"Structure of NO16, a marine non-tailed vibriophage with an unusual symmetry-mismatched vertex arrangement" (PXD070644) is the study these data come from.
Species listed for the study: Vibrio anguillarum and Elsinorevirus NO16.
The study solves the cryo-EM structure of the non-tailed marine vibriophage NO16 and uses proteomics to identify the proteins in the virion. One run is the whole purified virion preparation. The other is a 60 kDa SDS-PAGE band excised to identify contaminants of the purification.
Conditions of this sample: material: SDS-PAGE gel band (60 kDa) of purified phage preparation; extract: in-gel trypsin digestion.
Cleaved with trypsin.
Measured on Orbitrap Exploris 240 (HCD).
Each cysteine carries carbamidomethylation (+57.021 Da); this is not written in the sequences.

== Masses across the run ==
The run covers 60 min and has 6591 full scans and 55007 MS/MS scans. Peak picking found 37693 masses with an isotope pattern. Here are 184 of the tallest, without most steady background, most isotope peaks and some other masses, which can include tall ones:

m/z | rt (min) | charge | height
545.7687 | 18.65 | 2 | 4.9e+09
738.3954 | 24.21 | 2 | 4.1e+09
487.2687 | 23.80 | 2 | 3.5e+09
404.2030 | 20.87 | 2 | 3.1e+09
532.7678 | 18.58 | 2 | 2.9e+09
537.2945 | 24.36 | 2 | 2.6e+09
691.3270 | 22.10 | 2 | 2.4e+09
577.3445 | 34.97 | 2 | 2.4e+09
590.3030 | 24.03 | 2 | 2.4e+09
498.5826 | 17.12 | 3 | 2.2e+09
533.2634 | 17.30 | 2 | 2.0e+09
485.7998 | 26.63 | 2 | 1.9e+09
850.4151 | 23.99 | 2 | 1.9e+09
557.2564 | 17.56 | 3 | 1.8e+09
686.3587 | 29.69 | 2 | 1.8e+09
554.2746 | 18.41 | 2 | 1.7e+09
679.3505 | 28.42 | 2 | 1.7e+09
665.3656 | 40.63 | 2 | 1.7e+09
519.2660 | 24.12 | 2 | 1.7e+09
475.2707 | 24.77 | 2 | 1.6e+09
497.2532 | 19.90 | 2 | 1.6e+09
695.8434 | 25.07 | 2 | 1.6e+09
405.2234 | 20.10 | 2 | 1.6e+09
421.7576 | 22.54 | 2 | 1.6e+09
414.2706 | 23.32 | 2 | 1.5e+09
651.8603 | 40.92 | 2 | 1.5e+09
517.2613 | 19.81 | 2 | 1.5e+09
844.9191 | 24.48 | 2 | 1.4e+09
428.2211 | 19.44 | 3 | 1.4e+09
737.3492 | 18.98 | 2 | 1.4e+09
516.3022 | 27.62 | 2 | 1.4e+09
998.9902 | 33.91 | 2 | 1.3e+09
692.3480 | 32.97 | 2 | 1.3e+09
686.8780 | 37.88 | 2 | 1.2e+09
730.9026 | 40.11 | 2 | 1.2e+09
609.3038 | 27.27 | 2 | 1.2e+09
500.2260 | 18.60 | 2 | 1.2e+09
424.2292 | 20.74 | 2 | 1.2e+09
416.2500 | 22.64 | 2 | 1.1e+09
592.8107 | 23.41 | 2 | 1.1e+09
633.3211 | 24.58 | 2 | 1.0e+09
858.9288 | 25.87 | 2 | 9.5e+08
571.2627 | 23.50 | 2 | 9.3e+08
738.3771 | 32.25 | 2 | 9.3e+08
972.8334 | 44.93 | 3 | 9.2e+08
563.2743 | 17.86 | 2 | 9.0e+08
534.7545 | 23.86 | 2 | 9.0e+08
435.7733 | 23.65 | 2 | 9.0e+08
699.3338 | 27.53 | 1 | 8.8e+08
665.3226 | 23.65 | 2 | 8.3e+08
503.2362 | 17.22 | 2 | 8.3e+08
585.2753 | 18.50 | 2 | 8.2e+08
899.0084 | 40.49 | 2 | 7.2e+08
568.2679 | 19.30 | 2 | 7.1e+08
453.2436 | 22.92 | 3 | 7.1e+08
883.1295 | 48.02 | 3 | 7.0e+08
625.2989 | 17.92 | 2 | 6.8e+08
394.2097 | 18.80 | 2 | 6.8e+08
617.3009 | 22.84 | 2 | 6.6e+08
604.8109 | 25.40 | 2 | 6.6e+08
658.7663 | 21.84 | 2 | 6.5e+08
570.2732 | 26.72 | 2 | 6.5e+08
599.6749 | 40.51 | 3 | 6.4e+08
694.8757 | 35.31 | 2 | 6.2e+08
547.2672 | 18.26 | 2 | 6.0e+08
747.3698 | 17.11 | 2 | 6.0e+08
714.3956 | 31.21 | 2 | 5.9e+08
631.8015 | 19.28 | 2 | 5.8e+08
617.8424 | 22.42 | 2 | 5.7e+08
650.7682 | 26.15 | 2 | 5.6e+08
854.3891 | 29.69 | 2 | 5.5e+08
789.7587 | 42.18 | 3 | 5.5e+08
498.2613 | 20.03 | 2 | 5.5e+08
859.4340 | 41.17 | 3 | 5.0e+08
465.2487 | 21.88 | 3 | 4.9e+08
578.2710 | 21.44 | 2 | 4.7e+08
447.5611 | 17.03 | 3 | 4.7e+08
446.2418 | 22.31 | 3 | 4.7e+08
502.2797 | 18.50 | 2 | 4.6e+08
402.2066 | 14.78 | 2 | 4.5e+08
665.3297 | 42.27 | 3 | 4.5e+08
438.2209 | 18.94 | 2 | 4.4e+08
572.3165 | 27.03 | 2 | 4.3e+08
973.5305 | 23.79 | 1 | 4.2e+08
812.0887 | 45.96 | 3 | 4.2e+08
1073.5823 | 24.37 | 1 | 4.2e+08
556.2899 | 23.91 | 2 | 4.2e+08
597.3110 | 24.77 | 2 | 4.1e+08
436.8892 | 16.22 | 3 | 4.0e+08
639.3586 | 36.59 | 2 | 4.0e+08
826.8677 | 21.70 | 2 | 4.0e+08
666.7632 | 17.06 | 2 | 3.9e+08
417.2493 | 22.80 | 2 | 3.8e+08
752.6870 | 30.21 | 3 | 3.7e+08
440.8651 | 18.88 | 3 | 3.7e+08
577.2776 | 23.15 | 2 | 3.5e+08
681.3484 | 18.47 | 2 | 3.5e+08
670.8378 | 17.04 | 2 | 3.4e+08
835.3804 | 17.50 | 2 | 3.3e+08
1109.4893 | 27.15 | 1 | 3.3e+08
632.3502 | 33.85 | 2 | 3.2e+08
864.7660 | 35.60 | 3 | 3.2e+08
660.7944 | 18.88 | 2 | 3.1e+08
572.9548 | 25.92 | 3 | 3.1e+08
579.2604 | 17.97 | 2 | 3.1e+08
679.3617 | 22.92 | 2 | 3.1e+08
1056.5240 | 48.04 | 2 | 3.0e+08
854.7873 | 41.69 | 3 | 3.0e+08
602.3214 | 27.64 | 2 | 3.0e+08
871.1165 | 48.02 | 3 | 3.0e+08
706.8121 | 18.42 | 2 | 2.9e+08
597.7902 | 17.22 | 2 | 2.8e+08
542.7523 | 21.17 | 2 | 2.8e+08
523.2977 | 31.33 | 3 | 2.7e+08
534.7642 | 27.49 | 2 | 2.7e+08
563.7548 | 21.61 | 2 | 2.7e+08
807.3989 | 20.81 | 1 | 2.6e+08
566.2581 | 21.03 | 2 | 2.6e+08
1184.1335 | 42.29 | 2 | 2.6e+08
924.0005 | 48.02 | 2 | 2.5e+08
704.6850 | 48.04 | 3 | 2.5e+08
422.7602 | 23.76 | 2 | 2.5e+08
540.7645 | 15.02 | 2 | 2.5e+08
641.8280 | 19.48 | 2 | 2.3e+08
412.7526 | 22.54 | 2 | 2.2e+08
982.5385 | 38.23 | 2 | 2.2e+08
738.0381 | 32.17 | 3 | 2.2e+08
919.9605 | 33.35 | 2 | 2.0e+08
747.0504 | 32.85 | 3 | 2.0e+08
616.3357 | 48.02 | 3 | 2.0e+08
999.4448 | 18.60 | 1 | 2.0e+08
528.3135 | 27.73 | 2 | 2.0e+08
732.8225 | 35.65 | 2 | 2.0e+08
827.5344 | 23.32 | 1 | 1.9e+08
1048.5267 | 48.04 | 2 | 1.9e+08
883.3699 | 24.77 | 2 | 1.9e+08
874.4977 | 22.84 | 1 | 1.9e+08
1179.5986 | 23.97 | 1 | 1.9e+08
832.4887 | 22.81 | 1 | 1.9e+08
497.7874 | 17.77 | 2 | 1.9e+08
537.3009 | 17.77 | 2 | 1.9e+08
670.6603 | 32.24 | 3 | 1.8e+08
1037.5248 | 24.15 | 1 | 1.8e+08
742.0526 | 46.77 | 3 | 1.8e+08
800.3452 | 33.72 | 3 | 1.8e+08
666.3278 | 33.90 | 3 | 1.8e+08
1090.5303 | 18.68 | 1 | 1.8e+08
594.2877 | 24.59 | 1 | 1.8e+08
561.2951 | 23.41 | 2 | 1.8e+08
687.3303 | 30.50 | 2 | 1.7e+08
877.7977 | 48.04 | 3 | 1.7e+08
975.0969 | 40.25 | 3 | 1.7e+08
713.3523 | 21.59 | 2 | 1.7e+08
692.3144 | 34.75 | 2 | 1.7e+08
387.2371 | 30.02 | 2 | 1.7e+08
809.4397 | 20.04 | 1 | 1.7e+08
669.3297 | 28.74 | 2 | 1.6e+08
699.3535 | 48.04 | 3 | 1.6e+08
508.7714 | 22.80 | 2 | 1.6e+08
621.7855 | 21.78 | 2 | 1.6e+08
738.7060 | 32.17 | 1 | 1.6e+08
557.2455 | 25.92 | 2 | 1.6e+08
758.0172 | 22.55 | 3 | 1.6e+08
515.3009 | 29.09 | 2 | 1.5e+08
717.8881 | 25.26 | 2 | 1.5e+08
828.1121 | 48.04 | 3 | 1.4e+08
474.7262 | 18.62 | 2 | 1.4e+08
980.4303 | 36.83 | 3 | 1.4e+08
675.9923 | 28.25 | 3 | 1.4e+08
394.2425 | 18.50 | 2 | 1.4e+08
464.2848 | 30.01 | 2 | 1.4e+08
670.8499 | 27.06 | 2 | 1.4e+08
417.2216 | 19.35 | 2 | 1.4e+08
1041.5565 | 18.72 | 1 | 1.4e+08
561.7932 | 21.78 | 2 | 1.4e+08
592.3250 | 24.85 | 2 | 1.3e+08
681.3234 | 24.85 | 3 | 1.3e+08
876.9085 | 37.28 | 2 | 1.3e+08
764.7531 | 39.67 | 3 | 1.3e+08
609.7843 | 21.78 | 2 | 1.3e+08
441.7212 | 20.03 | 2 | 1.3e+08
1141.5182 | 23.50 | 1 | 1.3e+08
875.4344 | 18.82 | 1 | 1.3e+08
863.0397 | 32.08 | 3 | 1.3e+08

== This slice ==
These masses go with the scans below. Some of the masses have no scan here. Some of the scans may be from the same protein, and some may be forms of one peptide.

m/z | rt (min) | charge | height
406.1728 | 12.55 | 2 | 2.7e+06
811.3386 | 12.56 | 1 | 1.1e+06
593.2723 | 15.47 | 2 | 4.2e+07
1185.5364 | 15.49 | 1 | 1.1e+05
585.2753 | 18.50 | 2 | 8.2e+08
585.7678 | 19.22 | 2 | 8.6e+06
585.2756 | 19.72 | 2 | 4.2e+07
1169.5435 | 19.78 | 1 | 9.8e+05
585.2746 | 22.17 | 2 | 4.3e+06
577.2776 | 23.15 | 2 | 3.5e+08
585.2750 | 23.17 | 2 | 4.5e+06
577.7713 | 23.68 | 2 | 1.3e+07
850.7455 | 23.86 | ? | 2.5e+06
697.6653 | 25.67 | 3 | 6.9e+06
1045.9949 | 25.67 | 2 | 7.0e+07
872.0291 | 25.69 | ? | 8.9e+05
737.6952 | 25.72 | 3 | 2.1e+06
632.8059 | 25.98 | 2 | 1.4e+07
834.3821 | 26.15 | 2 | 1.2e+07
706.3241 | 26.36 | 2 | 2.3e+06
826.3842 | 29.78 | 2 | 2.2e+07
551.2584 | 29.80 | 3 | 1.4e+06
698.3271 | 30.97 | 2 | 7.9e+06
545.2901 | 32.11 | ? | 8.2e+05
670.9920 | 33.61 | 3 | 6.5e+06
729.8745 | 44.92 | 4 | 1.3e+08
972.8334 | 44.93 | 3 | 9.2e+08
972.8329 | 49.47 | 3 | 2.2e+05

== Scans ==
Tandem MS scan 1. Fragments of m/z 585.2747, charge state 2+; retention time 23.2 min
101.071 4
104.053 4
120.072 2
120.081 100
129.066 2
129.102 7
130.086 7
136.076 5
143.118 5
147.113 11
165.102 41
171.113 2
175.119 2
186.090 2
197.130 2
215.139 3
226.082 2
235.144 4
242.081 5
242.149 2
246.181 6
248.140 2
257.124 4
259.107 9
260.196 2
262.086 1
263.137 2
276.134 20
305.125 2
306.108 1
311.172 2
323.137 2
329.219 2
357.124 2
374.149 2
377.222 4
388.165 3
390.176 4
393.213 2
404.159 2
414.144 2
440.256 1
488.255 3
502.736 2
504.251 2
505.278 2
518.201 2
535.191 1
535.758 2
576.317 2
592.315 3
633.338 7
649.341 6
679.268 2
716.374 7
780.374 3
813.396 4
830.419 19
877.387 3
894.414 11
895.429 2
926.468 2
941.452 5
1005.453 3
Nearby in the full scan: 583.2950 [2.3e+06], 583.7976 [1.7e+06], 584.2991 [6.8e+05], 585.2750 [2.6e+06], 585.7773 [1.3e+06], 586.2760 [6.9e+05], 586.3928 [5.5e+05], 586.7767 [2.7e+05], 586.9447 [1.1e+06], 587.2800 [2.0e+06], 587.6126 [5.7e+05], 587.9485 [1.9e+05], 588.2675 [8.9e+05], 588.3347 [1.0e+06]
Identified fragments: y1 147.113; y2 246.181; y3 377.222; y4 505.278; y5 576.317; y6 633.338; y7 780.374; y8 894.414; b2 276.134; b3 390.176; y1-H2O 129.102; y1-NH3 130.086; y4-NH3 488.255; y7-CH4SO 716.374; y8-CH4SO 830.419; y8-NH3 877.387; y9-NH3 1005.453; b2-NH3 259.107; a2 248.140; internal GA 129.066; internal GAQ 257.124; internal NM(ox) 262.086; internal GAQM 388.165; internal M(ox)GAQ 404.159; immonium Q 101.071; immonium M 104.053; immonium F 120.081
Interpretation: FQNM(ox)GAQMVK, very high, 99%
Source protein: Chaperonin GroEL (groL, A0ABD4KMS5)

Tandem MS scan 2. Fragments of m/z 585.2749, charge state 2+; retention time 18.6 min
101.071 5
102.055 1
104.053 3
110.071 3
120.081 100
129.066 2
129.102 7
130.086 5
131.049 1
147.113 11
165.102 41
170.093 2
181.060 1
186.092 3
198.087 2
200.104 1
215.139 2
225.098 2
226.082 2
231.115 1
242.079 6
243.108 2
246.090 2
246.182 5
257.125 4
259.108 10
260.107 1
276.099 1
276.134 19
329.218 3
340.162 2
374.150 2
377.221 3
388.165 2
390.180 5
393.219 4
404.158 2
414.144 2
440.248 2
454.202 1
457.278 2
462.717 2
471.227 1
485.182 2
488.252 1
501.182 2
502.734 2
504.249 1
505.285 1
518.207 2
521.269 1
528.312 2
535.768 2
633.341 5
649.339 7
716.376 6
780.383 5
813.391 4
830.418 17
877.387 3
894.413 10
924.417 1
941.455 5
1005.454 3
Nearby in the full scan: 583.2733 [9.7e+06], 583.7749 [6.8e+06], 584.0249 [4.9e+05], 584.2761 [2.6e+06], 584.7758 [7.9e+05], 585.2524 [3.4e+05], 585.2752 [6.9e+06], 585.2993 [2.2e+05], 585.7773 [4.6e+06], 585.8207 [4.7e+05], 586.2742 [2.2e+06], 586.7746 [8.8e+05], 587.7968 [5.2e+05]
Same precursor as scan 1, but 5 min earlier. The peaks in common include scan 1's b3, y1, y2, y3, y4, y6, y7 and y8.
Identified fragments: y1 147.113; y2 246.182; y3 377.221; y4 505.285; y6 633.341; y7 780.383; y8 894.413; b2 276.134; b3 390.180; y1-H2O 129.102; y1-NH3 130.086; y4-NH3 488.252; y7-CH4SO 716.376; y8-CH4SO 830.418; y8-NH3 877.387; y9-NH3 1005.454; b2-NH3 259.108; internal GA 129.066; internal AQ 200.104; internal MV 231.115; internal QN 243.108; internal GAQ 257.125; internal QM 260.107; internal M(ox)GA 276.099; internal GAQM 388.165; internal M(ox)GAQ 404.158; immonium Q 101.071; immonium M 104.053; immonium F 120.081
Interpretation: FQNM(ox)GAQMVK, low, 60% or FQNMGAQM(ox)VK, very low, 35%
The site of the modification is ambiguous.
Source protein: Chaperonin GroEL (groL, A0ABD4KMS5)

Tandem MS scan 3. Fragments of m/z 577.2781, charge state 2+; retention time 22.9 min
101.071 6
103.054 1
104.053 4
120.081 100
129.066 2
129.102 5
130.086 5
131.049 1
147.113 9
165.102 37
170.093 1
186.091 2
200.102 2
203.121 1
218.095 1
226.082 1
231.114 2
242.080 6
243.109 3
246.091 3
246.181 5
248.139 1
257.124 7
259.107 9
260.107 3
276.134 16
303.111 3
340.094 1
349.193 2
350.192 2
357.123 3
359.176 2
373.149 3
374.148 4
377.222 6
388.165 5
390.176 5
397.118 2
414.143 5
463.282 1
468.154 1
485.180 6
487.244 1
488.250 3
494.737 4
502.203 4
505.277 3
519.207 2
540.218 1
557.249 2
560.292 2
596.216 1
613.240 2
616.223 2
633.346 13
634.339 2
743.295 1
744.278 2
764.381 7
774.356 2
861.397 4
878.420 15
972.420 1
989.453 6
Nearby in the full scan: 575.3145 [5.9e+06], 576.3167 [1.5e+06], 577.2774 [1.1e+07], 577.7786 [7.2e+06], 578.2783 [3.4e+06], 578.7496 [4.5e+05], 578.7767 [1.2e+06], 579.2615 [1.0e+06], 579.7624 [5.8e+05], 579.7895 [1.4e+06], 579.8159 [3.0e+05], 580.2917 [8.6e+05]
Compared with scan 1, this peptide measures about 15.99 Da lighter. Shared peaks include that scan's b2, b3, y1, y2, y3 and y4. Moved by the same mass: scan 1's y7 to 764.381, y8 to 878.420.
Identified fragments: y1 147.113; y2 246.181; y3 377.222; y4 505.277; y7 764.381; y8 878.420; b2 276.134; b3 390.176; y1-H2O 129.102; y1-NH3 130.086; y4-NH3 488.250; y8-NH3 861.397; b2-NH3 259.107; b3-NH3 373.149; a2 248.139; internal GA 129.066; internal AQ 200.102; internal MV-CO 203.121; internal NM-CO 218.095; internal MV 231.114; internal QN 243.109; internal NM 246.091; internal GAQ 257.124; internal QM 260.107; internal NMG 303.111; internal QMV 359.176; internal QNM 374.148; internal MGAQ 388.165; immonium Q 101.071; immonium M 104.053; immonium F 120.081
Interpretation: FQNMGAQMVK, very high, 99%
Source protein: Chaperonin GroEL (groL, A0ABD4KMS5)

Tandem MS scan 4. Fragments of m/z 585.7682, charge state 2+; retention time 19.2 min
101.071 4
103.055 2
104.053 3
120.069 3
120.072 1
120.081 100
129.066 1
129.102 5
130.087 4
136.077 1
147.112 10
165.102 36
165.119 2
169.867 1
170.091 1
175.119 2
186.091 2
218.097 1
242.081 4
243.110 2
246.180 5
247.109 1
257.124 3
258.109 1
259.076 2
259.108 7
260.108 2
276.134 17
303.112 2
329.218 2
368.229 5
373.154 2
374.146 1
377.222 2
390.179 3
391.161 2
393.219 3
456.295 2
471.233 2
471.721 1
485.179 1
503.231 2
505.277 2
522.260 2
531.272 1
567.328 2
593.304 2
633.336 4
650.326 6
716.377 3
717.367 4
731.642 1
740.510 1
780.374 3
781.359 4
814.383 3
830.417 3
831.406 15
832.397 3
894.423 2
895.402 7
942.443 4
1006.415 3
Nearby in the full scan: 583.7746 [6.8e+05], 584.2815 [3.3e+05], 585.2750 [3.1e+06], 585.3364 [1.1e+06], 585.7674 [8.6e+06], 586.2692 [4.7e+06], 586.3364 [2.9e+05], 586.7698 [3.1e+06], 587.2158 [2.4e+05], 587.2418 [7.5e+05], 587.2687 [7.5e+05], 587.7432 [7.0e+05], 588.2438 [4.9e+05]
Compared with scan 1, the neutral mass is about 0.99 Da heavier. The peaks in common include scan 1's b2, b3, y1 and y2. Moved by the same mass: scan 1's y7 to 781.359, y8 to 895.402.
Identified fragments: y1 147.112; y2 246.180; y3 393.219; y4 522.260; y5 593.304; y6 650.326; y7 781.359; y8 895.402; b2 276.134; b3 390.179; y1-H2O 129.102; y1-NH3 130.087; y3-CH4SO 329.218; y8-CH4SO 831.406; b2-NH3 259.108; b3-NH3 373.154; b9-H2O 1006.415; internal GA 129.066; internal QN 243.110; internal GAQ(deam) 258.109; internal MGA 260.108; internal NMG 303.112; immonium Q 101.071; immonium M 104.053; immonium F 120.081
Interpretation: FQNMGAQ(deam)M(ox)VK, very high, 99%
Source protein: Chaperonin GroEL (groL, A0ABD4KMS5)

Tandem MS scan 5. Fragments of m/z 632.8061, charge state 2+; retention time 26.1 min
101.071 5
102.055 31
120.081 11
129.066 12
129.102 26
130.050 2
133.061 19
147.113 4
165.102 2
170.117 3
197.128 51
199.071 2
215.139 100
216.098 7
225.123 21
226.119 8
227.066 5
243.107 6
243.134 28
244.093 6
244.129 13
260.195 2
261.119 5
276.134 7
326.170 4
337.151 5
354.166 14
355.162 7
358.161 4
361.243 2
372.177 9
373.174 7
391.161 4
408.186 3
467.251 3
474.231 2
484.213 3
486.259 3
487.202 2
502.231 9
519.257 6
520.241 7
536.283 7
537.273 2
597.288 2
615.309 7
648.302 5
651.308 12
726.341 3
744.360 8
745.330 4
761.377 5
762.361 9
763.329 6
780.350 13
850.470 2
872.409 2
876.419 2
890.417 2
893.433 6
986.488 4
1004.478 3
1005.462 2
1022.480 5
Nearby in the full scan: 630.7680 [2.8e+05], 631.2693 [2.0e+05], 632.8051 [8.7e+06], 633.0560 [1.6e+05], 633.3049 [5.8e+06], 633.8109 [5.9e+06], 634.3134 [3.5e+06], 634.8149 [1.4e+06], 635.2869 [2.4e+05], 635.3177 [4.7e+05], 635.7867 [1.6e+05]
Identified fragments: y1 133.061; y2 261.119; y3 408.186; y4 536.283; y5 651.308; y6 780.350; y7 893.433; y8 1022.480; b2 243.134; b3 372.177; b8 1004.478; y2-H2O 243.107; y2-NH3 244.093; y3-NH3 391.161; y4-NH3 519.257; y6-NH3 763.329; y7-NH3 876.419; y8-NH3 1005.462; b2-H2O 225.123; b3-H2O 354.166; b4-H2O 467.251; b8-H2O 986.488; a1 102.055; a2 215.139; internal DK 244.129; internal FQ 276.134; internal EDK-H2O 355.162; internal LED 358.161; internal EDK 373.174; internal LEDK 486.259; internal ELED 487.202; internal EDKF 520.241; immonium Q 101.071; immonium F 120.081
Interpretation: EIELEDKFQN, very high, 99%
Source protein: Chaperonin GroEL (groL, A0ABD4KMS5)

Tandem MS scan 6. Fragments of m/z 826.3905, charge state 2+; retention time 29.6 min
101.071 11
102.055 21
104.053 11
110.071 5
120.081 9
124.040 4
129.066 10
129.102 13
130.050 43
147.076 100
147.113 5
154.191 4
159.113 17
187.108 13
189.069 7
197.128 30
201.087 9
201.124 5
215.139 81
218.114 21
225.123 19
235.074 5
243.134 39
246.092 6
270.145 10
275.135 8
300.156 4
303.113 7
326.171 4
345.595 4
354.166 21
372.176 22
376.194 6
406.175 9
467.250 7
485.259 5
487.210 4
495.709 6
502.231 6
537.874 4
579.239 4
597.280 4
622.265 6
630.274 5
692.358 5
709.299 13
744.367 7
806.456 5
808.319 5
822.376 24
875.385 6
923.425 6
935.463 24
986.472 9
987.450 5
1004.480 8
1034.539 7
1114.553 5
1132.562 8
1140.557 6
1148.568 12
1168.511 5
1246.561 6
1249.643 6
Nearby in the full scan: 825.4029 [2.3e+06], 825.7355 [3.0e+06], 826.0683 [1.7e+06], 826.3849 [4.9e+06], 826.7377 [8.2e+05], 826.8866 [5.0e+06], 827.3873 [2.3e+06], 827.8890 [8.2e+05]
Relative to scan 5, the neutral mass is about 387.17 Da heavier. The peaks in common include that scan's b2, b3 and b8.
Identified fragments: y1 147.076; y2 218.114; y3 275.135; y4 406.175; b2 243.134; b3 372.176; b4 485.259; b8 1004.480; b9 1132.562; y1-H2O 129.066; y1-NH3 130.050; y2-NH3 201.087; b2-H2O 225.123; b3-H2O 354.166; b4-H2O 467.250; b8-H2O 986.472; b9-H2O 1114.553; a1 102.055; a2 215.139; internal MG 189.069; internal NM 246.092; internal NMG 303.113; immonium Q 101.071; immonium M 104.053; immonium F 120.081
Interpretation: EIELEDKFQNMGAQ, high, 90%
Source protein: Chaperonin GroEL (groL, A0ABD4KMS5)

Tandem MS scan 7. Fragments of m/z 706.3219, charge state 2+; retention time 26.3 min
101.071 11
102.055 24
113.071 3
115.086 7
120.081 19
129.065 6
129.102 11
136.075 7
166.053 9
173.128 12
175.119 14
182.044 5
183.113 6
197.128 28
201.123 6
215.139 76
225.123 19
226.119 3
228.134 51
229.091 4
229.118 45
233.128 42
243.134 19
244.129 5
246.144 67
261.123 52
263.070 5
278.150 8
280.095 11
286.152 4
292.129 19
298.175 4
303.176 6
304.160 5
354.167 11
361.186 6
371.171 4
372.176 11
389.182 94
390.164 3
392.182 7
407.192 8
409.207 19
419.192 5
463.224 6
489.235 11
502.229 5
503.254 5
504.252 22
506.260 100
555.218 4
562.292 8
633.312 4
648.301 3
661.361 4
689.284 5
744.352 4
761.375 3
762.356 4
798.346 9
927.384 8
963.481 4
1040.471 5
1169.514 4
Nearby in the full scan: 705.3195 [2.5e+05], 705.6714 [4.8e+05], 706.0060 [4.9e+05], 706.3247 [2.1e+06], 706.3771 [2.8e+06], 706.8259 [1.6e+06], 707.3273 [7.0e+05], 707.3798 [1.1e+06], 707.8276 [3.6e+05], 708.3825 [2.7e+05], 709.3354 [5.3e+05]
Compared with scan 5, the neutral mass is about 147.03 Da heavier. Shared peaks include scan 5's b2 and b3. Shifted by that mass: scan 5's y1 to 280.095 (y2 here), y3 to 555.218 (y4 here), y5 to 798.346 (y6 here), y6 to 927.384 (y7 here), y7 to 1040.471 (y8 here).
Identified fragments: y1 166.053; y2 280.095; y4 555.218; y6 798.346; y7 927.384; y8 1040.471; y9 1169.514; b2 243.134; b3 372.176; y2-NH3 263.070; b2-H2O 225.123; b3-H2O 354.167; a1 102.055; a2 215.139; immonium Q 101.071; immonium F 120.081
Interpretation: EIELEDKFQNM(ox), moderate, 80%
Source protein: Chaperonin GroEL (groL, A0ABD4KMS5), if the peptide is right

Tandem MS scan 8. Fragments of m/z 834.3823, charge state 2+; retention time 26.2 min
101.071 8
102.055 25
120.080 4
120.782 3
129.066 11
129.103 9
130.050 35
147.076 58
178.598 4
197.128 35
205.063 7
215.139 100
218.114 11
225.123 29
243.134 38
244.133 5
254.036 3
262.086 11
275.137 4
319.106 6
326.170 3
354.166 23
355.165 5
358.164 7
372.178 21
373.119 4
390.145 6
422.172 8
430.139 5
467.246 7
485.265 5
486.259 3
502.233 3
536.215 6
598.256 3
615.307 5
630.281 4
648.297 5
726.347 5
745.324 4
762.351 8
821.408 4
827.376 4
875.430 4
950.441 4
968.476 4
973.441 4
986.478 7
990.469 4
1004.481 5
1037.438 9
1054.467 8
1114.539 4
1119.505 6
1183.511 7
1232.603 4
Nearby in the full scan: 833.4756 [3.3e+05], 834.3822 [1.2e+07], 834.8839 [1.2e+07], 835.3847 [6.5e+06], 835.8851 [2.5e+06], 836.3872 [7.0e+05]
Compared with scan 6, the neutral mass is about 15.98 Da heavier. The peaks in common include scan 6's b2, b3, b4, b8, y1, y2 and y3.
Identified fragments: y1 147.076; y2 218.114; y3 275.137; y4 422.172; y5 536.215; y9 1054.467; y10 1183.511; b2 243.134; b3 372.178; b4 485.265; b8 1004.481; y1-H2O 129.066; y1-NH3 130.050; y9-CH4SO 990.469; y9-NH3 1037.438; y10-CH4SO 1119.505; b2-H2O 225.123; b3-H2O 354.166; b4-H2O 467.246; b8-H2O 986.478; b9-H2O 1114.539; a1 102.055; a2 215.139; internal M(ox)G 205.063; internal NM(ox) 262.086; internal NM(ox)G 319.106; internal LED 358.164; internal QNM(ox) 390.145; internal LEDK 486.259; immonium Q 101.071; immonium F 120.080
Interpretation: EIELEDKFQNM(ox)GAQ, very high, 99%
Source protein: Chaperonin GroEL (groL, A0ABD4KMS5)

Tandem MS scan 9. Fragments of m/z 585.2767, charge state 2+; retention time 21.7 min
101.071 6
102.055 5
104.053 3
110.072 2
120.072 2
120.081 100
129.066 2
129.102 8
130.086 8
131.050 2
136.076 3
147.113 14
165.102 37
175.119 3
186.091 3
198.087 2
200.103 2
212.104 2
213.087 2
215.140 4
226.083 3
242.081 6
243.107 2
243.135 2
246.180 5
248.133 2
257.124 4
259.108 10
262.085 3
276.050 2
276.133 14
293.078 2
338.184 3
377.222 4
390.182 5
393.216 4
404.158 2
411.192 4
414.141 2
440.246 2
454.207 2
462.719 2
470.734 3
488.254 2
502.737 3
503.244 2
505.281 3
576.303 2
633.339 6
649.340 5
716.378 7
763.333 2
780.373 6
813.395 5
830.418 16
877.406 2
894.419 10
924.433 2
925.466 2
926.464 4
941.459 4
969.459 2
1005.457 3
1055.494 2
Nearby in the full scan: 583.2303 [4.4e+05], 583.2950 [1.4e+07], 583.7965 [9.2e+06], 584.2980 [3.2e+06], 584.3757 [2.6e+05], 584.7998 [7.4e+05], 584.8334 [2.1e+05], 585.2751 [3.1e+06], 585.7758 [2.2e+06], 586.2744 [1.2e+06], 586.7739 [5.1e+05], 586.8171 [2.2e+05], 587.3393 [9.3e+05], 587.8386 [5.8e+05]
The same precursor as scan 1, but 2 min earlier. The peaks in common include that scan's b3, y1, y2, y3, y4, y6, y7 and y8.
Identified fragments: y1 147.113; y2 246.180; y3 377.222; y4 505.281; y6 633.339; y7 780.373; y8 894.419; b2 276.133; b3 390.182; y1-H2O 129.102; y1-NH3 130.086; y4-NH3 488.254; y7-CH4SO 716.378; y8-CH4SO 830.418; y9-NH3 1005.457; b2-NH3 259.108; internal GA 129.066; internal AQ 200.103; internal QN 243.107; internal GAQ 257.124; internal NM(ox) 262.085; internal M(ox)GAQ 404.158; immonium Q 101.071; immonium M 104.053; immonium F 120.081
Interpretation: FQNM(ox)GAQMVK, very high, 99%
Source protein: Chaperonin GroEL (groL, A0ABD4KMS5)

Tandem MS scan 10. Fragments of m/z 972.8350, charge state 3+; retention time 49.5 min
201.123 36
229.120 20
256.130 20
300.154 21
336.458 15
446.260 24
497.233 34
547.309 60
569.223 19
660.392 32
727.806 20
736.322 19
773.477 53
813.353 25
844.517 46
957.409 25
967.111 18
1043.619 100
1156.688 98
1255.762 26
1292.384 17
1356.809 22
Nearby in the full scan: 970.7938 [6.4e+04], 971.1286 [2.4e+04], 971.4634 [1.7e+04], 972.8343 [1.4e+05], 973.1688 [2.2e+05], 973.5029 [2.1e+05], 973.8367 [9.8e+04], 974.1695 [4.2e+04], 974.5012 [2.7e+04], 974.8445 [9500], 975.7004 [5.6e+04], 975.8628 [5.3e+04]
Identified fragments: y4 446.260; y5 547.309; y6 660.392; y7 773.477; y8 844.517; y10 1043.619; y11 1156.688; y12 1255.762; y13 1356.809; b2 229.120; b3 300.154; b5-H2O 497.233; a2 201.123
Interpretation: EVASQANDAAGDGTTTATVLAQAIITEGLK, high, 90%
Source protein: Chaperonin GroEL (groL, A0ABD4KMS5)

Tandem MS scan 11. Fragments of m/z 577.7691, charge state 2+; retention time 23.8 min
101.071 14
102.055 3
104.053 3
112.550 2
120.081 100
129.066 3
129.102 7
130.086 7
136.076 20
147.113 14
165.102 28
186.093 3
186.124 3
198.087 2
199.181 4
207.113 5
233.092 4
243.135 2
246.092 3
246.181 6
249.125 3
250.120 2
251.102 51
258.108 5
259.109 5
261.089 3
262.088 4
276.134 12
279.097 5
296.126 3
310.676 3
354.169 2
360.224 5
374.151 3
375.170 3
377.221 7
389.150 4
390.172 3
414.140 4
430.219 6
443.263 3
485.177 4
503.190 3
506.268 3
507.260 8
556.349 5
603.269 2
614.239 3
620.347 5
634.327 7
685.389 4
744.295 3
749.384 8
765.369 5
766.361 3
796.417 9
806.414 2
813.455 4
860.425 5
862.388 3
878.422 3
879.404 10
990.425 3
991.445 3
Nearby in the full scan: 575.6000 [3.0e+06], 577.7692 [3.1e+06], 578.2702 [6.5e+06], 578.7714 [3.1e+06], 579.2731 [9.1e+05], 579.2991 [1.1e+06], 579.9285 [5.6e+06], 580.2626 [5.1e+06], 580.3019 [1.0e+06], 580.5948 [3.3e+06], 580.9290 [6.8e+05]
Against scan 3, the neutral mass is about 0.98 Da heavier. Shared peaks include that scan's b2, b3, y1, y2 and y3. Shifted by that mass: scan 3's y4 to 506.268, y7 to 765.369, y8 to 879.404.
Identified fragments: y1 147.113; y2 246.181; y3 377.221; y4 506.268; y6 634.327; y7 765.369; y8 879.404; b2 276.134; b3 390.172; y1-H2O 129.102; y1-NH3 130.086; y8-NH3 862.388; b2-NH3 259.109; b9-H2O 990.425; internal GAQ(deam) 258.108; internal QNM 374.151; internal MGAQ(deam) 389.150; immonium Q 101.071; immonium M 104.053; immonium F 120.081
Interpretation: FQNMGAQ(deam)MVK, very high, 99%
Source protein: Chaperonin GroEL (groL, A0ABD4KMS5)

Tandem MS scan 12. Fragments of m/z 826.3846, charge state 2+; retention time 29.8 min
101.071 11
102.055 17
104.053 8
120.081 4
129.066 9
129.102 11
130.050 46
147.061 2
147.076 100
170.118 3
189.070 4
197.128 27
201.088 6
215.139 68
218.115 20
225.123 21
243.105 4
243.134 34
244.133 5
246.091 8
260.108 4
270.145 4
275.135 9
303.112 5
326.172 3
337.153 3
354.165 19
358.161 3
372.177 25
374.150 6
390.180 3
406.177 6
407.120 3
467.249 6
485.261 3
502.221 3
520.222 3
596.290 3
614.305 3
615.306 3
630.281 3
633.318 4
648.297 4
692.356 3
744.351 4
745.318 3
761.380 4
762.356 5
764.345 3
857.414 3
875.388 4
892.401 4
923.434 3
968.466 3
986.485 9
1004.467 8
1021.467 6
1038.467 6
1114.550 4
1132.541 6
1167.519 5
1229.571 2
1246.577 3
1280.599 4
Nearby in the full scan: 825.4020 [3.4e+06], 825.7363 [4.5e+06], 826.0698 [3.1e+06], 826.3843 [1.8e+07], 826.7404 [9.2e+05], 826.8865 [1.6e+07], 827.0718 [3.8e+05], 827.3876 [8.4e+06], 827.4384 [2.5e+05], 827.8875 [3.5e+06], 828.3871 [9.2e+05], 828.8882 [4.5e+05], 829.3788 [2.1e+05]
Same precursor as scan 6 and at about the same time. Recurring here: scan 6's b2, b3, b4, b9, y1, y2, y3 and y4.
Identified fragments: y1 147.076; y2 218.115; y3 275.135; y4 406.177; y5 520.222; y8 923.434; y9 1038.467; y10 1167.519; y11 1280.599; b2 243.134; b3 372.177; b4 485.261; b5 614.305; b7 857.414; b9 1132.541; b10 1246.577; y1-H2O 129.066; y1-NH3 130.050; y2-NH3 201.088; b2-H2O 225.123; b3-H2O 354.165; b4-H2O 467.249; b5-H2O 596.290; b8-H2O 986.485; b9-H2O 1114.550; b10-NH3 1229.571; b13-H2O++ 744.351; a1 102.055; a2 215.139; internal MG 189.070; internal NM 246.091; internal MGA 260.108; internal NMG 303.112; internal LED 358.161; internal QNM 374.150; internal FQN 390.180; immonium Q 101.071; immonium M 104.053; immonium F 120.081
Interpretation: EIELEDKFQNMGAQ, very high, 99%
Source protein: Chaperonin GroEL (groL, A0ABD4KMS5)

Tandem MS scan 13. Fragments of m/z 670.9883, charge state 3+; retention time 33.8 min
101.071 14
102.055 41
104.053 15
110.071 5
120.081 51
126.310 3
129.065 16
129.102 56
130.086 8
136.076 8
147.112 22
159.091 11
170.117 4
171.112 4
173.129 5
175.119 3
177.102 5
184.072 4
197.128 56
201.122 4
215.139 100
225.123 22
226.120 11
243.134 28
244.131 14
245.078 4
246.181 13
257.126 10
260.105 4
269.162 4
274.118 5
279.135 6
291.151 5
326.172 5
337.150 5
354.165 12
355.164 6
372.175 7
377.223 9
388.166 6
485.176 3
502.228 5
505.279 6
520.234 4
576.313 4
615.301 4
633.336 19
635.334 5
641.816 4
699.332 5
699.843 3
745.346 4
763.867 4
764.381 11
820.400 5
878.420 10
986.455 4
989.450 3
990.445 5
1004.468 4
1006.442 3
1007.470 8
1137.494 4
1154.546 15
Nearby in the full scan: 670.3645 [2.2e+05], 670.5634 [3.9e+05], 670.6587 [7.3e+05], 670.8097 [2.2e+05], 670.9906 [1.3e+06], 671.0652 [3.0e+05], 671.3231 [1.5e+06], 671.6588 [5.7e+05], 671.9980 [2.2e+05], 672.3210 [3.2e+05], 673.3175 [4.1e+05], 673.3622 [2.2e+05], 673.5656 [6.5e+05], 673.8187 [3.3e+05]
Against scan 11, this peptide measures about 856.42 Da heavier. Shared peaks include that scan's y1, y2 and y3.
Identified fragments: y1 147.112; y2 246.181; y3 377.223; y4 505.279; y5 576.313; y6 633.336; y7 764.381; y8 878.420; y9 1007.470; y10 1154.546; y11++ 641.816; y12++ 699.332; y13++ 763.867; y14++ 820.400; b2 243.134; b3 372.175; y1-H2O 129.102; y1-NH3 130.086; y9-NH3 990.445; y10-NH3 1137.494; b2-H2O 225.123; b3-H2O 354.165; a1 102.055; a2 215.139; internal GA 129.065; internal DK 244.131; internal ED 245.078; internal GAQ 257.126; internal QM 260.105; internal MGAQ 388.166; immonium Q 101.071; immonium M 104.053; immonium F 120.081
Interpretation: EIELEDKFQ(deam)NMGAQMVK, high, 95%
Source protein: Chaperonin GroEL (groL, A0ABD4KMS5)

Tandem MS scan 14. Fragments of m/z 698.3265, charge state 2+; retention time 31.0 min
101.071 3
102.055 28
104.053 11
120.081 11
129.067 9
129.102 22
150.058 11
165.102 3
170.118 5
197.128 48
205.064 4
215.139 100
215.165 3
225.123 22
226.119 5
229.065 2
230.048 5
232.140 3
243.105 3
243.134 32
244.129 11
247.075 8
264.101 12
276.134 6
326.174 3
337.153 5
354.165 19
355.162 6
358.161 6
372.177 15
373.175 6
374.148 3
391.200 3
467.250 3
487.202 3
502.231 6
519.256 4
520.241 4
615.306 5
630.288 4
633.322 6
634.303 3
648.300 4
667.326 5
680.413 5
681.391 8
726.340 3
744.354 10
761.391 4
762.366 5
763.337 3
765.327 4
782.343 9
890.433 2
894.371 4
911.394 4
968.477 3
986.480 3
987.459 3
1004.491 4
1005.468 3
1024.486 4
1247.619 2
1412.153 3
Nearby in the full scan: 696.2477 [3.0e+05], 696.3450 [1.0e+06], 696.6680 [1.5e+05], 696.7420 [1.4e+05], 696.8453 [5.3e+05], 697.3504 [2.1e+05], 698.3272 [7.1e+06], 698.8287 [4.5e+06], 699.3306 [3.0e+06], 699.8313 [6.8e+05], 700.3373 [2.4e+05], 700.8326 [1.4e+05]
Against scan 5, the neutral mass is about 131.04 Da heavier. Shared peaks include scan 5's b2, b3 and b8. Moved by the same mass: that scan's y1 to 264.101 (y2 here), y4 to 667.326 (y5 here), y5 to 782.343 (y6 here), y6 to 911.394 (y7 here), y7 to 1024.486 (y8 here).
Identified fragments: y1 150.058; y2 264.101; y5 667.326; y6 782.343; y7 911.394; y8 1024.486; b2 243.134; b3 372.177; b8 1004.491; y2-NH3 247.075; y3-H2O 374.148; y6-NH3 765.327; y7-NH3 894.371; b2-H2O 225.123; b3-H2O 354.165; b4-H2O 467.250; b8-H2O 986.480; b8-NH3 987.459; a1 102.055; a2 215.139; internal DK 244.129; internal FQ 276.134; internal EDK-H2O 355.162; internal LED 358.161; internal EDK 373.175; internal DKF 391.200; internal ELED 487.202; internal DKFQ 519.256; internal EDKF 520.241; immonium Q 101.071; immonium M 104.053; immonium F 120.081
Interpretation: EIELEDKFQNM, very high, 99%
Source protein: Chaperonin GroEL (groL, A0ABD4KMS5)

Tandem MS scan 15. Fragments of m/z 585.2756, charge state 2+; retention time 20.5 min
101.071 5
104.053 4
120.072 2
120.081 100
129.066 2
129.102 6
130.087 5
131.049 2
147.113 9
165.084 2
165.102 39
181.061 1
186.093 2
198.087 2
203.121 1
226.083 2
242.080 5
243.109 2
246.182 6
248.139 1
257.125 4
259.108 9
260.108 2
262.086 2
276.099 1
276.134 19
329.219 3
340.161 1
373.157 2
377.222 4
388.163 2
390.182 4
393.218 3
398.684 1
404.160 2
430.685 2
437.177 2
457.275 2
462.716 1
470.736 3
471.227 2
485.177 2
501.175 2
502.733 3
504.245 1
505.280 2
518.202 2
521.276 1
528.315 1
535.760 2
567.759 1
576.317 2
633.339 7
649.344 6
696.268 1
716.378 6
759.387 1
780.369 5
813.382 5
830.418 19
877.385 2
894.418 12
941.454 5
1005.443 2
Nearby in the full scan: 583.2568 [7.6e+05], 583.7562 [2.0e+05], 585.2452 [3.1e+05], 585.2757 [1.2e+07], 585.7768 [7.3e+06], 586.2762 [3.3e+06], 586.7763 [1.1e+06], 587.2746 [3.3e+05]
The same precursor as scan 1, but 3 min earlier. Recurring here: scan 1's y1, y2, y3, y4, y5, y6, y7 and y8.
Identified fragments: y1 147.113; y2 246.182; y3 377.222; y4 505.280; y5 576.317; y6 633.339; y7 780.369; y8 894.418; b2 276.134; b3 390.182; y1-H2O 129.102; y1-NH3 130.087; y7-CH4SO 716.378; y8-CH4SO 830.418; y8-NH3 877.385; b2-NH3 259.108; a2 248.139; internal GA 129.066; internal QN 243.109; internal GAQ 257.125; internal QM 260.108; internal NM(ox) 262.086; internal M(ox)GA 276.099; internal GAQM 388.163; internal M(ox)GAQ 404.160; immonium Q 101.071; immonium M 104.053; immonium F 120.081
Interpretation: FQNM(ox)GAQMVK, very high, 98%
Source protein: Chaperonin GroEL (groL, A0ABD4KMS5)

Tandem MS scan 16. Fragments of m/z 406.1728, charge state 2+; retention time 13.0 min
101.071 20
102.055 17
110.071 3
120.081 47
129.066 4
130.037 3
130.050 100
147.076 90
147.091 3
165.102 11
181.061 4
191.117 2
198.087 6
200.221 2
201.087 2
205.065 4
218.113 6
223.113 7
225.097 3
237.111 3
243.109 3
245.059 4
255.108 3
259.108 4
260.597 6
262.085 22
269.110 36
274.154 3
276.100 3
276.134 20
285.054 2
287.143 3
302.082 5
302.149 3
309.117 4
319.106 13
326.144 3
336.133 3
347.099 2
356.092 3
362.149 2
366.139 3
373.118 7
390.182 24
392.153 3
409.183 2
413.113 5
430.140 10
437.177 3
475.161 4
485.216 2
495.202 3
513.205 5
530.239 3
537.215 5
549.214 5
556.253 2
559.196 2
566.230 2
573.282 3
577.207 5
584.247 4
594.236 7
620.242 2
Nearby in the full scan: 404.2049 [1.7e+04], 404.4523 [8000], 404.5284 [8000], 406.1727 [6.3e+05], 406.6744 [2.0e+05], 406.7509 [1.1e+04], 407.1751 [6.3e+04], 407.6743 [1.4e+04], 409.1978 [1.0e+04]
Relative to scan 1, this peptide measures about 358.20 Da lighter. Shared peaks include that scan's b2 and b3. Moved by the same mass: scan 1's y4 to 147.076 (y1 here), y5 to 218.113 (y2 here).
Identified fragments: y1 147.076; y2 218.113; b2 276.134; b3 390.182; b4 537.215; b5 594.236; y1-H2O 129.066; y1-NH3 130.050; y2-NH3 201.087; b2-NH3 259.108; b5-CH4SO 530.239; b5-NH3 577.207; internal M(ox)G 205.065; internal QN 243.109; internal NM(ox) 262.085; internal M(ox)GA 276.100; internal NM(ox)G 319.106; immonium Q 101.071; immonium F 120.081
Interpretation: FQNM(ox)GAQ, very high, 98%
Source protein: Chaperonin GroEL (groL, A0ABD4KMS5)

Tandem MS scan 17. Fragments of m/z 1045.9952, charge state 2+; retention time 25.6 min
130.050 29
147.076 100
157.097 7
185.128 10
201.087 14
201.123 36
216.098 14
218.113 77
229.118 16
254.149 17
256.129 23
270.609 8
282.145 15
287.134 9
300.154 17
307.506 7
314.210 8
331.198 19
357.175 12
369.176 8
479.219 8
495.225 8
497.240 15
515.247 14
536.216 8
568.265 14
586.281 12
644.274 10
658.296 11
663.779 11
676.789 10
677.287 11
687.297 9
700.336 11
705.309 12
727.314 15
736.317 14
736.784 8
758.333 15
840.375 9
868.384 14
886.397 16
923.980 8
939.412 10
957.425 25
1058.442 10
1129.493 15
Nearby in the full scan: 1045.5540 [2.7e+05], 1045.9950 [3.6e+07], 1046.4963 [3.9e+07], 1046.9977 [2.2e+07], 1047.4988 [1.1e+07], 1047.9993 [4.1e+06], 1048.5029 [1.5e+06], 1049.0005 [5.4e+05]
Against scan 10, this peptide measures about 825.51 Da lighter. The peaks in common include scan 10's b2 and b3. Shifted by that mass: scan 10's y10 to 218.113 (y2 here).
Identified fragments: y1 147.076; y2 218.113; y3 331.198; b2 229.118; b3 300.154; b5 515.247; b6 586.281; b7 700.336; b9 886.397; b10 957.425; b12 1129.493; y1-NH3 130.050; y2-NH3 201.087; b3-H2O 282.145; b4-H2O 369.176; b5-H2O 497.240; b6-H2O 568.265; b9-H2O 868.384; b10-H2O 939.412; a2 201.123; internal LA 185.128; internal SQ 216.098; internal ASQ 287.134; internal TVL 314.210
Interpretation: EVASQANDAAGDGTTTATVLAQ, very high, 99%
Source protein: Chaperonin GroEL (groL, A0ABD4KMS5)

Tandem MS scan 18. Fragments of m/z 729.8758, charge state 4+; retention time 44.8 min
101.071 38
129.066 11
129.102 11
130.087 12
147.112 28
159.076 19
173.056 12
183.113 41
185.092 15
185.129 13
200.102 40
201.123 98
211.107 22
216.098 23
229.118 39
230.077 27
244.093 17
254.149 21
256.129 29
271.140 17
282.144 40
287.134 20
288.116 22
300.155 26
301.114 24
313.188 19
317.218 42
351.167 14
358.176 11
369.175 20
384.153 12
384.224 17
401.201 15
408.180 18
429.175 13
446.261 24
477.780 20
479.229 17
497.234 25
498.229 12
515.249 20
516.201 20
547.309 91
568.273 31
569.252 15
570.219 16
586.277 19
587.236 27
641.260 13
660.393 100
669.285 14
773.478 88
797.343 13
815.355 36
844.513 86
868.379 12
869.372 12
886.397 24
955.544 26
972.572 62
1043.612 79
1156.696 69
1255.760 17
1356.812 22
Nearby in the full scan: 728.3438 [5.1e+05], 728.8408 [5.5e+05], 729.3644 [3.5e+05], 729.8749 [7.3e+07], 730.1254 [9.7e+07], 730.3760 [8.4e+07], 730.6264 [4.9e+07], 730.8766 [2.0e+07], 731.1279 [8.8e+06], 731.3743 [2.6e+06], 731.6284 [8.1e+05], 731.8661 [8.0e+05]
Same neutral mass as scan 10, at another charge, but 5 min earlier. Recurring here: that scan's y5, y6, y7, y8, y10, y11, y12 and y13.
Identified fragments: y1 147.112; y3 317.218; y4 446.261; y5 547.309; y6 660.393; y7 773.478; y8 844.513; y9 972.572; y10 1043.612; y11 1156.696; y12 1255.760; y13 1356.812; b2 229.118; b3 300.155; b5 515.249; b6 586.277; b8 815.355; b9 886.397; y1-H2O 129.102; y1-NH3 130.087; y9-NH3 955.544; y9-H2O++ 477.780; b2-H2O 211.107; b3-H2O 282.144; b4-H2O 369.175; b5-H2O 497.234; b6-H2O 568.273; b6-NH3 569.252; b8-H2O 797.343; b9-H2O 868.379; b9-NH3 869.372; a2 201.123; internal AG 129.066; internal AS 159.076; internal GD 173.056; internal LA 185.129; internal QA 200.102; internal SQ 216.098; internal ND 230.077; internal AGD 244.093; internal AQA 271.140; internal ASQ 287.134; internal TEG 288.116; internal AND 301.114; internal LAQ 313.188; internal LAQA 384.224; internal ITEG 401.201; internal QAND 429.175; immonium Q 101.071
Interpretation: EVASQANDAAGDGTTTATVLAQAIITEGLK, very high, 99%
Source protein: Chaperonin GroEL (groL, A0ABD4KMS5)

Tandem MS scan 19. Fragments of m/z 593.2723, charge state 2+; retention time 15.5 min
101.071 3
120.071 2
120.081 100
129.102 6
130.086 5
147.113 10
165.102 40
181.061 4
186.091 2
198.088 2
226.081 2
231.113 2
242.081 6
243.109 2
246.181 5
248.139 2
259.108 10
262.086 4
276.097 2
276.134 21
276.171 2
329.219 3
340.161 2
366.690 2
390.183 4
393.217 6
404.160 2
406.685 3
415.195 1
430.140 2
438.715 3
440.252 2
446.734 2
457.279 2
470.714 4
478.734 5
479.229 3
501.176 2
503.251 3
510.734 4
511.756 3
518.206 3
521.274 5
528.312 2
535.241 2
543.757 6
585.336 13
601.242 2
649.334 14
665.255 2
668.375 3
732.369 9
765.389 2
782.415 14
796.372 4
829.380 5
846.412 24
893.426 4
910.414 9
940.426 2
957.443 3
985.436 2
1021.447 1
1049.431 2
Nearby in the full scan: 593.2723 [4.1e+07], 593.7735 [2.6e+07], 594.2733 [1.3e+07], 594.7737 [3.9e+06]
Against scan 9, this peptide measures about 15.99 Da heavier. Shared peaks include scan 9's b2, b3, y1 and y2. Shifted by that mass: that scan's y3 to 393.217, y4 to 521.274, y6 to 649.334, y7 to 796.372, y8 to 910.414.
Identified fragments: y1 147.113; y2 246.181; y3 393.217; y4 521.274; y6 649.334; y7 796.372; y8 910.414; b2 276.134; b3 390.183; y1-H2O 129.102; y1-NH3 130.086; y3-CH4SO 329.219; y4-CH4SO 457.279; y5-CH4SO 528.312; y6-CH4SO 585.336; y7-CH4SO 732.369; y8-CH4SO 846.412; y9-NH3 1021.447; b2-NH3 259.108; a2 248.139; internal QN 243.109; internal NM(ox) 262.086; internal M(ox)GAQ 404.160; immonium Q 101.071; immonium F 120.081
Interpretation: FQNM(ox)GAQM(ox)VK, very high, 99%
Source protein: Chaperonin GroEL (groL, A0ABD4KMS5)

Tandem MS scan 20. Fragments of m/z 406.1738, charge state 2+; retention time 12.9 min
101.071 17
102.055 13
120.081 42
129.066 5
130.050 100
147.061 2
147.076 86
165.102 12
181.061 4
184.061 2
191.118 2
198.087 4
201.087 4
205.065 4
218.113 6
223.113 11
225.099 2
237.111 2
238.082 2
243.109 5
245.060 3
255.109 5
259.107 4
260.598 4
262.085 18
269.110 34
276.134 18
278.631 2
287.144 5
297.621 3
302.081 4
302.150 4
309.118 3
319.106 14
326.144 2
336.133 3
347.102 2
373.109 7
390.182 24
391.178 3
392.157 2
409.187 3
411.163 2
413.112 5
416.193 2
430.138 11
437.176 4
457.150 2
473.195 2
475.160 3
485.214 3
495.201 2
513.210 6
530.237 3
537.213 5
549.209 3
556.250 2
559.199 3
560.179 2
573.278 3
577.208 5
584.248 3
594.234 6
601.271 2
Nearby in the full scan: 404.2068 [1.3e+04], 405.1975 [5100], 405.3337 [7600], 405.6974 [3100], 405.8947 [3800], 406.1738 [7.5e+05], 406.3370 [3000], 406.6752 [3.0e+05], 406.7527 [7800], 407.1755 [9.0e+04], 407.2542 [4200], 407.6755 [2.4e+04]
The same precursor as scan 16 and at about the same time. Recurring here: that scan's b2, b4, b5, y1 and y2.
Identified fragments: y1 147.076; y2 218.113; b2 276.134; b4 537.213; b5 594.234; y1-H2O 129.066; y1-NH3 130.050; y2-NH3 201.087; b2-NH3 259.107; b5-CH4SO 530.237; b5-NH3 577.208; b6-CH4SO 601.271; internal M(ox)G 205.065; internal QN 243.109; internal NM(ox) 262.085; internal NM(ox)G 319.106; immonium Q 101.071; immonium F 120.081
Interpretation: FQNM(ox)GAQ, very high, 99%
Source protein: Chaperonin GroEL (groL, A0ABD4KMS5)

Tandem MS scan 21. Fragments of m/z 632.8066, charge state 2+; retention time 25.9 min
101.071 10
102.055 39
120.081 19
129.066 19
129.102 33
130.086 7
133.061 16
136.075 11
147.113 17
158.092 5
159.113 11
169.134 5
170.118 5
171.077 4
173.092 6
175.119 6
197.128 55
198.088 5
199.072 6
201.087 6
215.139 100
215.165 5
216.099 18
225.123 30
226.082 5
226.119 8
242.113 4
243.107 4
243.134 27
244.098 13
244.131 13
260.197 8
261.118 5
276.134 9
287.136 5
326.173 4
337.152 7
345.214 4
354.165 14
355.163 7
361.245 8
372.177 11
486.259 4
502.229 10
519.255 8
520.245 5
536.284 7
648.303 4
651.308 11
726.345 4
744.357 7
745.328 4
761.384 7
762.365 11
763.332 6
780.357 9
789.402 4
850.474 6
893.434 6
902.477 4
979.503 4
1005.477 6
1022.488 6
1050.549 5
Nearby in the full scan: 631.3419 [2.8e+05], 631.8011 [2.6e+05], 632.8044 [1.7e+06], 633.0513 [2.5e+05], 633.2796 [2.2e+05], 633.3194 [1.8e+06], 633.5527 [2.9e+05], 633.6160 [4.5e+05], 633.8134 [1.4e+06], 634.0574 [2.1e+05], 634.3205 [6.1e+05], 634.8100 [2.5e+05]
The same precursor as scan 5 and at about the same time. The peaks in common include scan 5's b3, y1, y2, y4, y5, y6, y7 and y8.
Identified fragments: y1 133.061; y2 261.118; y4 536.284; y5 651.308; y6 780.357; y7 893.434; y8 1022.488; b2 243.134; b3 372.177; y2-H2O 243.107; y4-NH3 519.255; y6-NH3 763.332; b2-H2O 225.123; b3-H2O 354.165; a1 102.055; a2 215.139; internal DK 244.131; internal FQ 276.134; internal LEDK 486.259; internal EDKF 520.245; immonium Q 101.071; immonium F 120.081
Interpretation: EIELEDKFQN, very high, 99%
Source protein: Chaperonin GroEL (groL, A0ABD4KMS5)

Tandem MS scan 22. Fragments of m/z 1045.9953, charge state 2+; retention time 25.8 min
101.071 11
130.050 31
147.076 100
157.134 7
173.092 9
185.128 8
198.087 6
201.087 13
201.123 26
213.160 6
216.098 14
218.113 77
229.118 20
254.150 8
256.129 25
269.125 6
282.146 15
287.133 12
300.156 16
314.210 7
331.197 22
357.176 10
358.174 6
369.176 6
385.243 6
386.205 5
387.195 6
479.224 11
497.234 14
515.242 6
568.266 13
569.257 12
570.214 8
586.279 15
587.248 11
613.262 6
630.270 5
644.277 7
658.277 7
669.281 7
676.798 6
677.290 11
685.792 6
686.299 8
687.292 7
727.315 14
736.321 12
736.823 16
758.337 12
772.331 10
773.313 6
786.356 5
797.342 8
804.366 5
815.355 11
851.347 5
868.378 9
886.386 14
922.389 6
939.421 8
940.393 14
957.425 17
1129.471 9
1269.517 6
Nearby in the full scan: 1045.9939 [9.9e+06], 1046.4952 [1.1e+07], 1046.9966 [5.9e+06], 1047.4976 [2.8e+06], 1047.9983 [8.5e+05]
Same precursor as scan 17 and at about the same time. The peaks in common include that scan's b5, b6, b9, b10, b12, y1, y2 and y3.
Identified fragments: y1 147.076; y2 218.113; y3 331.197; b2 229.118; b3 300.156; b5 515.242; b6 586.279; b8 815.355; b9 886.386; b10 957.425; b12 1129.471; y1-NH3 130.050; y2-NH3 201.087; b3-H2O 282.146; b4-H2O 369.176; b5-H2O 497.234; b6-H2O 568.266; b6-NH3 569.257; b8-H2O 797.342; b9-H2O 868.378; b10-H2O 939.421; b10-NH3 940.393; b14-H2O 1269.517; a2 201.123; internal LA-CO 157.134; internal TA 173.092; internal LA 185.128; internal SQ-H2O 198.087; internal VL 213.160; internal SQ 216.098; internal ASQ-H2O 269.125; internal ASQ 287.133; internal ASQA 358.174; internal ATVL 385.243; internal VASQ 386.205; immonium Q 101.071
Interpretation: EVASQANDAAGDGTTTATVLAQ, very high, 99%
Source protein: Chaperonin GroEL (groL, A0ABD4KMS5)

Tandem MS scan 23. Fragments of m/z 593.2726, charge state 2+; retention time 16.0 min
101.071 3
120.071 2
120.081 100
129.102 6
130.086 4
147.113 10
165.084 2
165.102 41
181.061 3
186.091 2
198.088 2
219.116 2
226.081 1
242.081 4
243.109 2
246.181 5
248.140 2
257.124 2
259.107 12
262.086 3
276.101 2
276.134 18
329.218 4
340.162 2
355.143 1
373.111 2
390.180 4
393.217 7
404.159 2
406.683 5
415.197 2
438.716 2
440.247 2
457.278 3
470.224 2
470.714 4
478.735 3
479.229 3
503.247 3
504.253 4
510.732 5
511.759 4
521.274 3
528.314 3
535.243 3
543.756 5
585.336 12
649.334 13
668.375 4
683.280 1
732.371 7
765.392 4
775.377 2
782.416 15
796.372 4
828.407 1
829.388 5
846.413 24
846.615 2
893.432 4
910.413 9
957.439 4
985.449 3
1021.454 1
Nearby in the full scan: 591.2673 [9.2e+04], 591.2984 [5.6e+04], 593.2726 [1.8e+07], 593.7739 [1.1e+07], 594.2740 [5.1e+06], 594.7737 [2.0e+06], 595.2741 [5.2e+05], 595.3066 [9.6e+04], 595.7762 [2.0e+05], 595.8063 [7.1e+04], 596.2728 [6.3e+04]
The same precursor as scan 19. Recurring here: scan 19's b3, y1, y2, y3, y4, y6, y7 and y8.
Identified fragments: y1 147.113; y2 246.181; y3 393.217; y4 521.274; y6 649.334; y7 796.372; y8 910.413; b2 276.134; b3 390.180; y1-H2O 129.102; y1-NH3 130.086; y3-CH4SO 329.218; y4-CH4SO 457.278; y4-NH3 504.253; y5-CH4SO 528.314; y6-CH4SO 585.336; y7-CH4SO 732.371; y8-CH4SO 846.413; y9-NH3 1021.454; b2-NH3 259.107; a2 248.140; internal QN 243.109; internal GAQ 257.124; internal NM(ox) 262.086; internal QM(ox) 276.101; internal M(ox)GAQ 404.159; immonium Q 101.071; immonium F 120.081
Interpretation: FQNM(ox)GAQM(ox)VK, very high, 99%
Source protein: Chaperonin GroEL (groL, A0ABD4KMS5)

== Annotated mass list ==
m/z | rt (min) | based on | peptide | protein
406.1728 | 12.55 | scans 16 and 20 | FQNM(ox)GAQ | groL
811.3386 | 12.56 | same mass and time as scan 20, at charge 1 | FQNM(ox)GAQ | groL
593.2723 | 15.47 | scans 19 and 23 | FQNM(ox)GAQM(ox)VK | groL
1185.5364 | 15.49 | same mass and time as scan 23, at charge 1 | FQNM(ox)GAQM(ox)VK | groL
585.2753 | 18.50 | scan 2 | FQNM(ox)GAQMVK (site uncertain) | groL
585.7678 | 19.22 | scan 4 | FQNMGAQ(deam)M(ox)VK | groL
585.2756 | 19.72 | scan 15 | FQNM(ox)GAQMVK | groL
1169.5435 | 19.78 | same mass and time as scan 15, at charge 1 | FQNM(ox)GAQMVK | groL
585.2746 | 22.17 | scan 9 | FQNM(ox)GAQMVK | groL
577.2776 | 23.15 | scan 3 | FQNMGAQMVK | groL
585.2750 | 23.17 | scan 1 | FQNM(ox)GAQMVK | groL
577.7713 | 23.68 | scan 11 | FQNMGAQ(deam)MVK | groL
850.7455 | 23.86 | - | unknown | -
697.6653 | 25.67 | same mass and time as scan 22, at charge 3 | EVASQANDAAGDGTTTATVLAQ | groL
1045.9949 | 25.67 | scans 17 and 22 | EVASQANDAAGDGTTTATVLAQ | groL
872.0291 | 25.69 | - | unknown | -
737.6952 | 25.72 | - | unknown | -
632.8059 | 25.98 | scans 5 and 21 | EIELEDKFQN | groL
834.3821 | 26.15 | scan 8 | EIELEDKFQNM(ox)GAQ | groL
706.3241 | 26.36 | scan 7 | EIELEDKFQNM(ox) (uncertain) | groL, if the peptide is right
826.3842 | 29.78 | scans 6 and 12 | EIELEDKFQNMGAQ | groL
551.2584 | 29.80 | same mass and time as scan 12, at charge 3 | EIELEDKFQNMGAQ | groL
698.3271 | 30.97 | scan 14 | EIELEDKFQNM | groL
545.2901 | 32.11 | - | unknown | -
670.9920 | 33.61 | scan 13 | EIELEDKFQ(deam)NMGAQMVK | groL
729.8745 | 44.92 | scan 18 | EVASQANDAAGDGTTTATVLAQAIITEGLK | groL
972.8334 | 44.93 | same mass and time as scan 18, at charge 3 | EVASQANDAAGDGTTTATVLAQAIITEGLK | groL
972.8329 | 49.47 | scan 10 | EVASQANDAAGDGTTTATVLAQAIITEGLK | groL

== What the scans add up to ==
- Scans 1, 2, 3, 4, 5, 6, 8, 9, 10, 11, 12, 13, 14, 15, 16, 17, 18, 19, 20, 21, 22 and 23: 8 peptides of Chaperonin GroEL (groL, A0ABD4KMS5). These scans cover residues 59-105 of its 544 residues. Scan 7 may belong here too.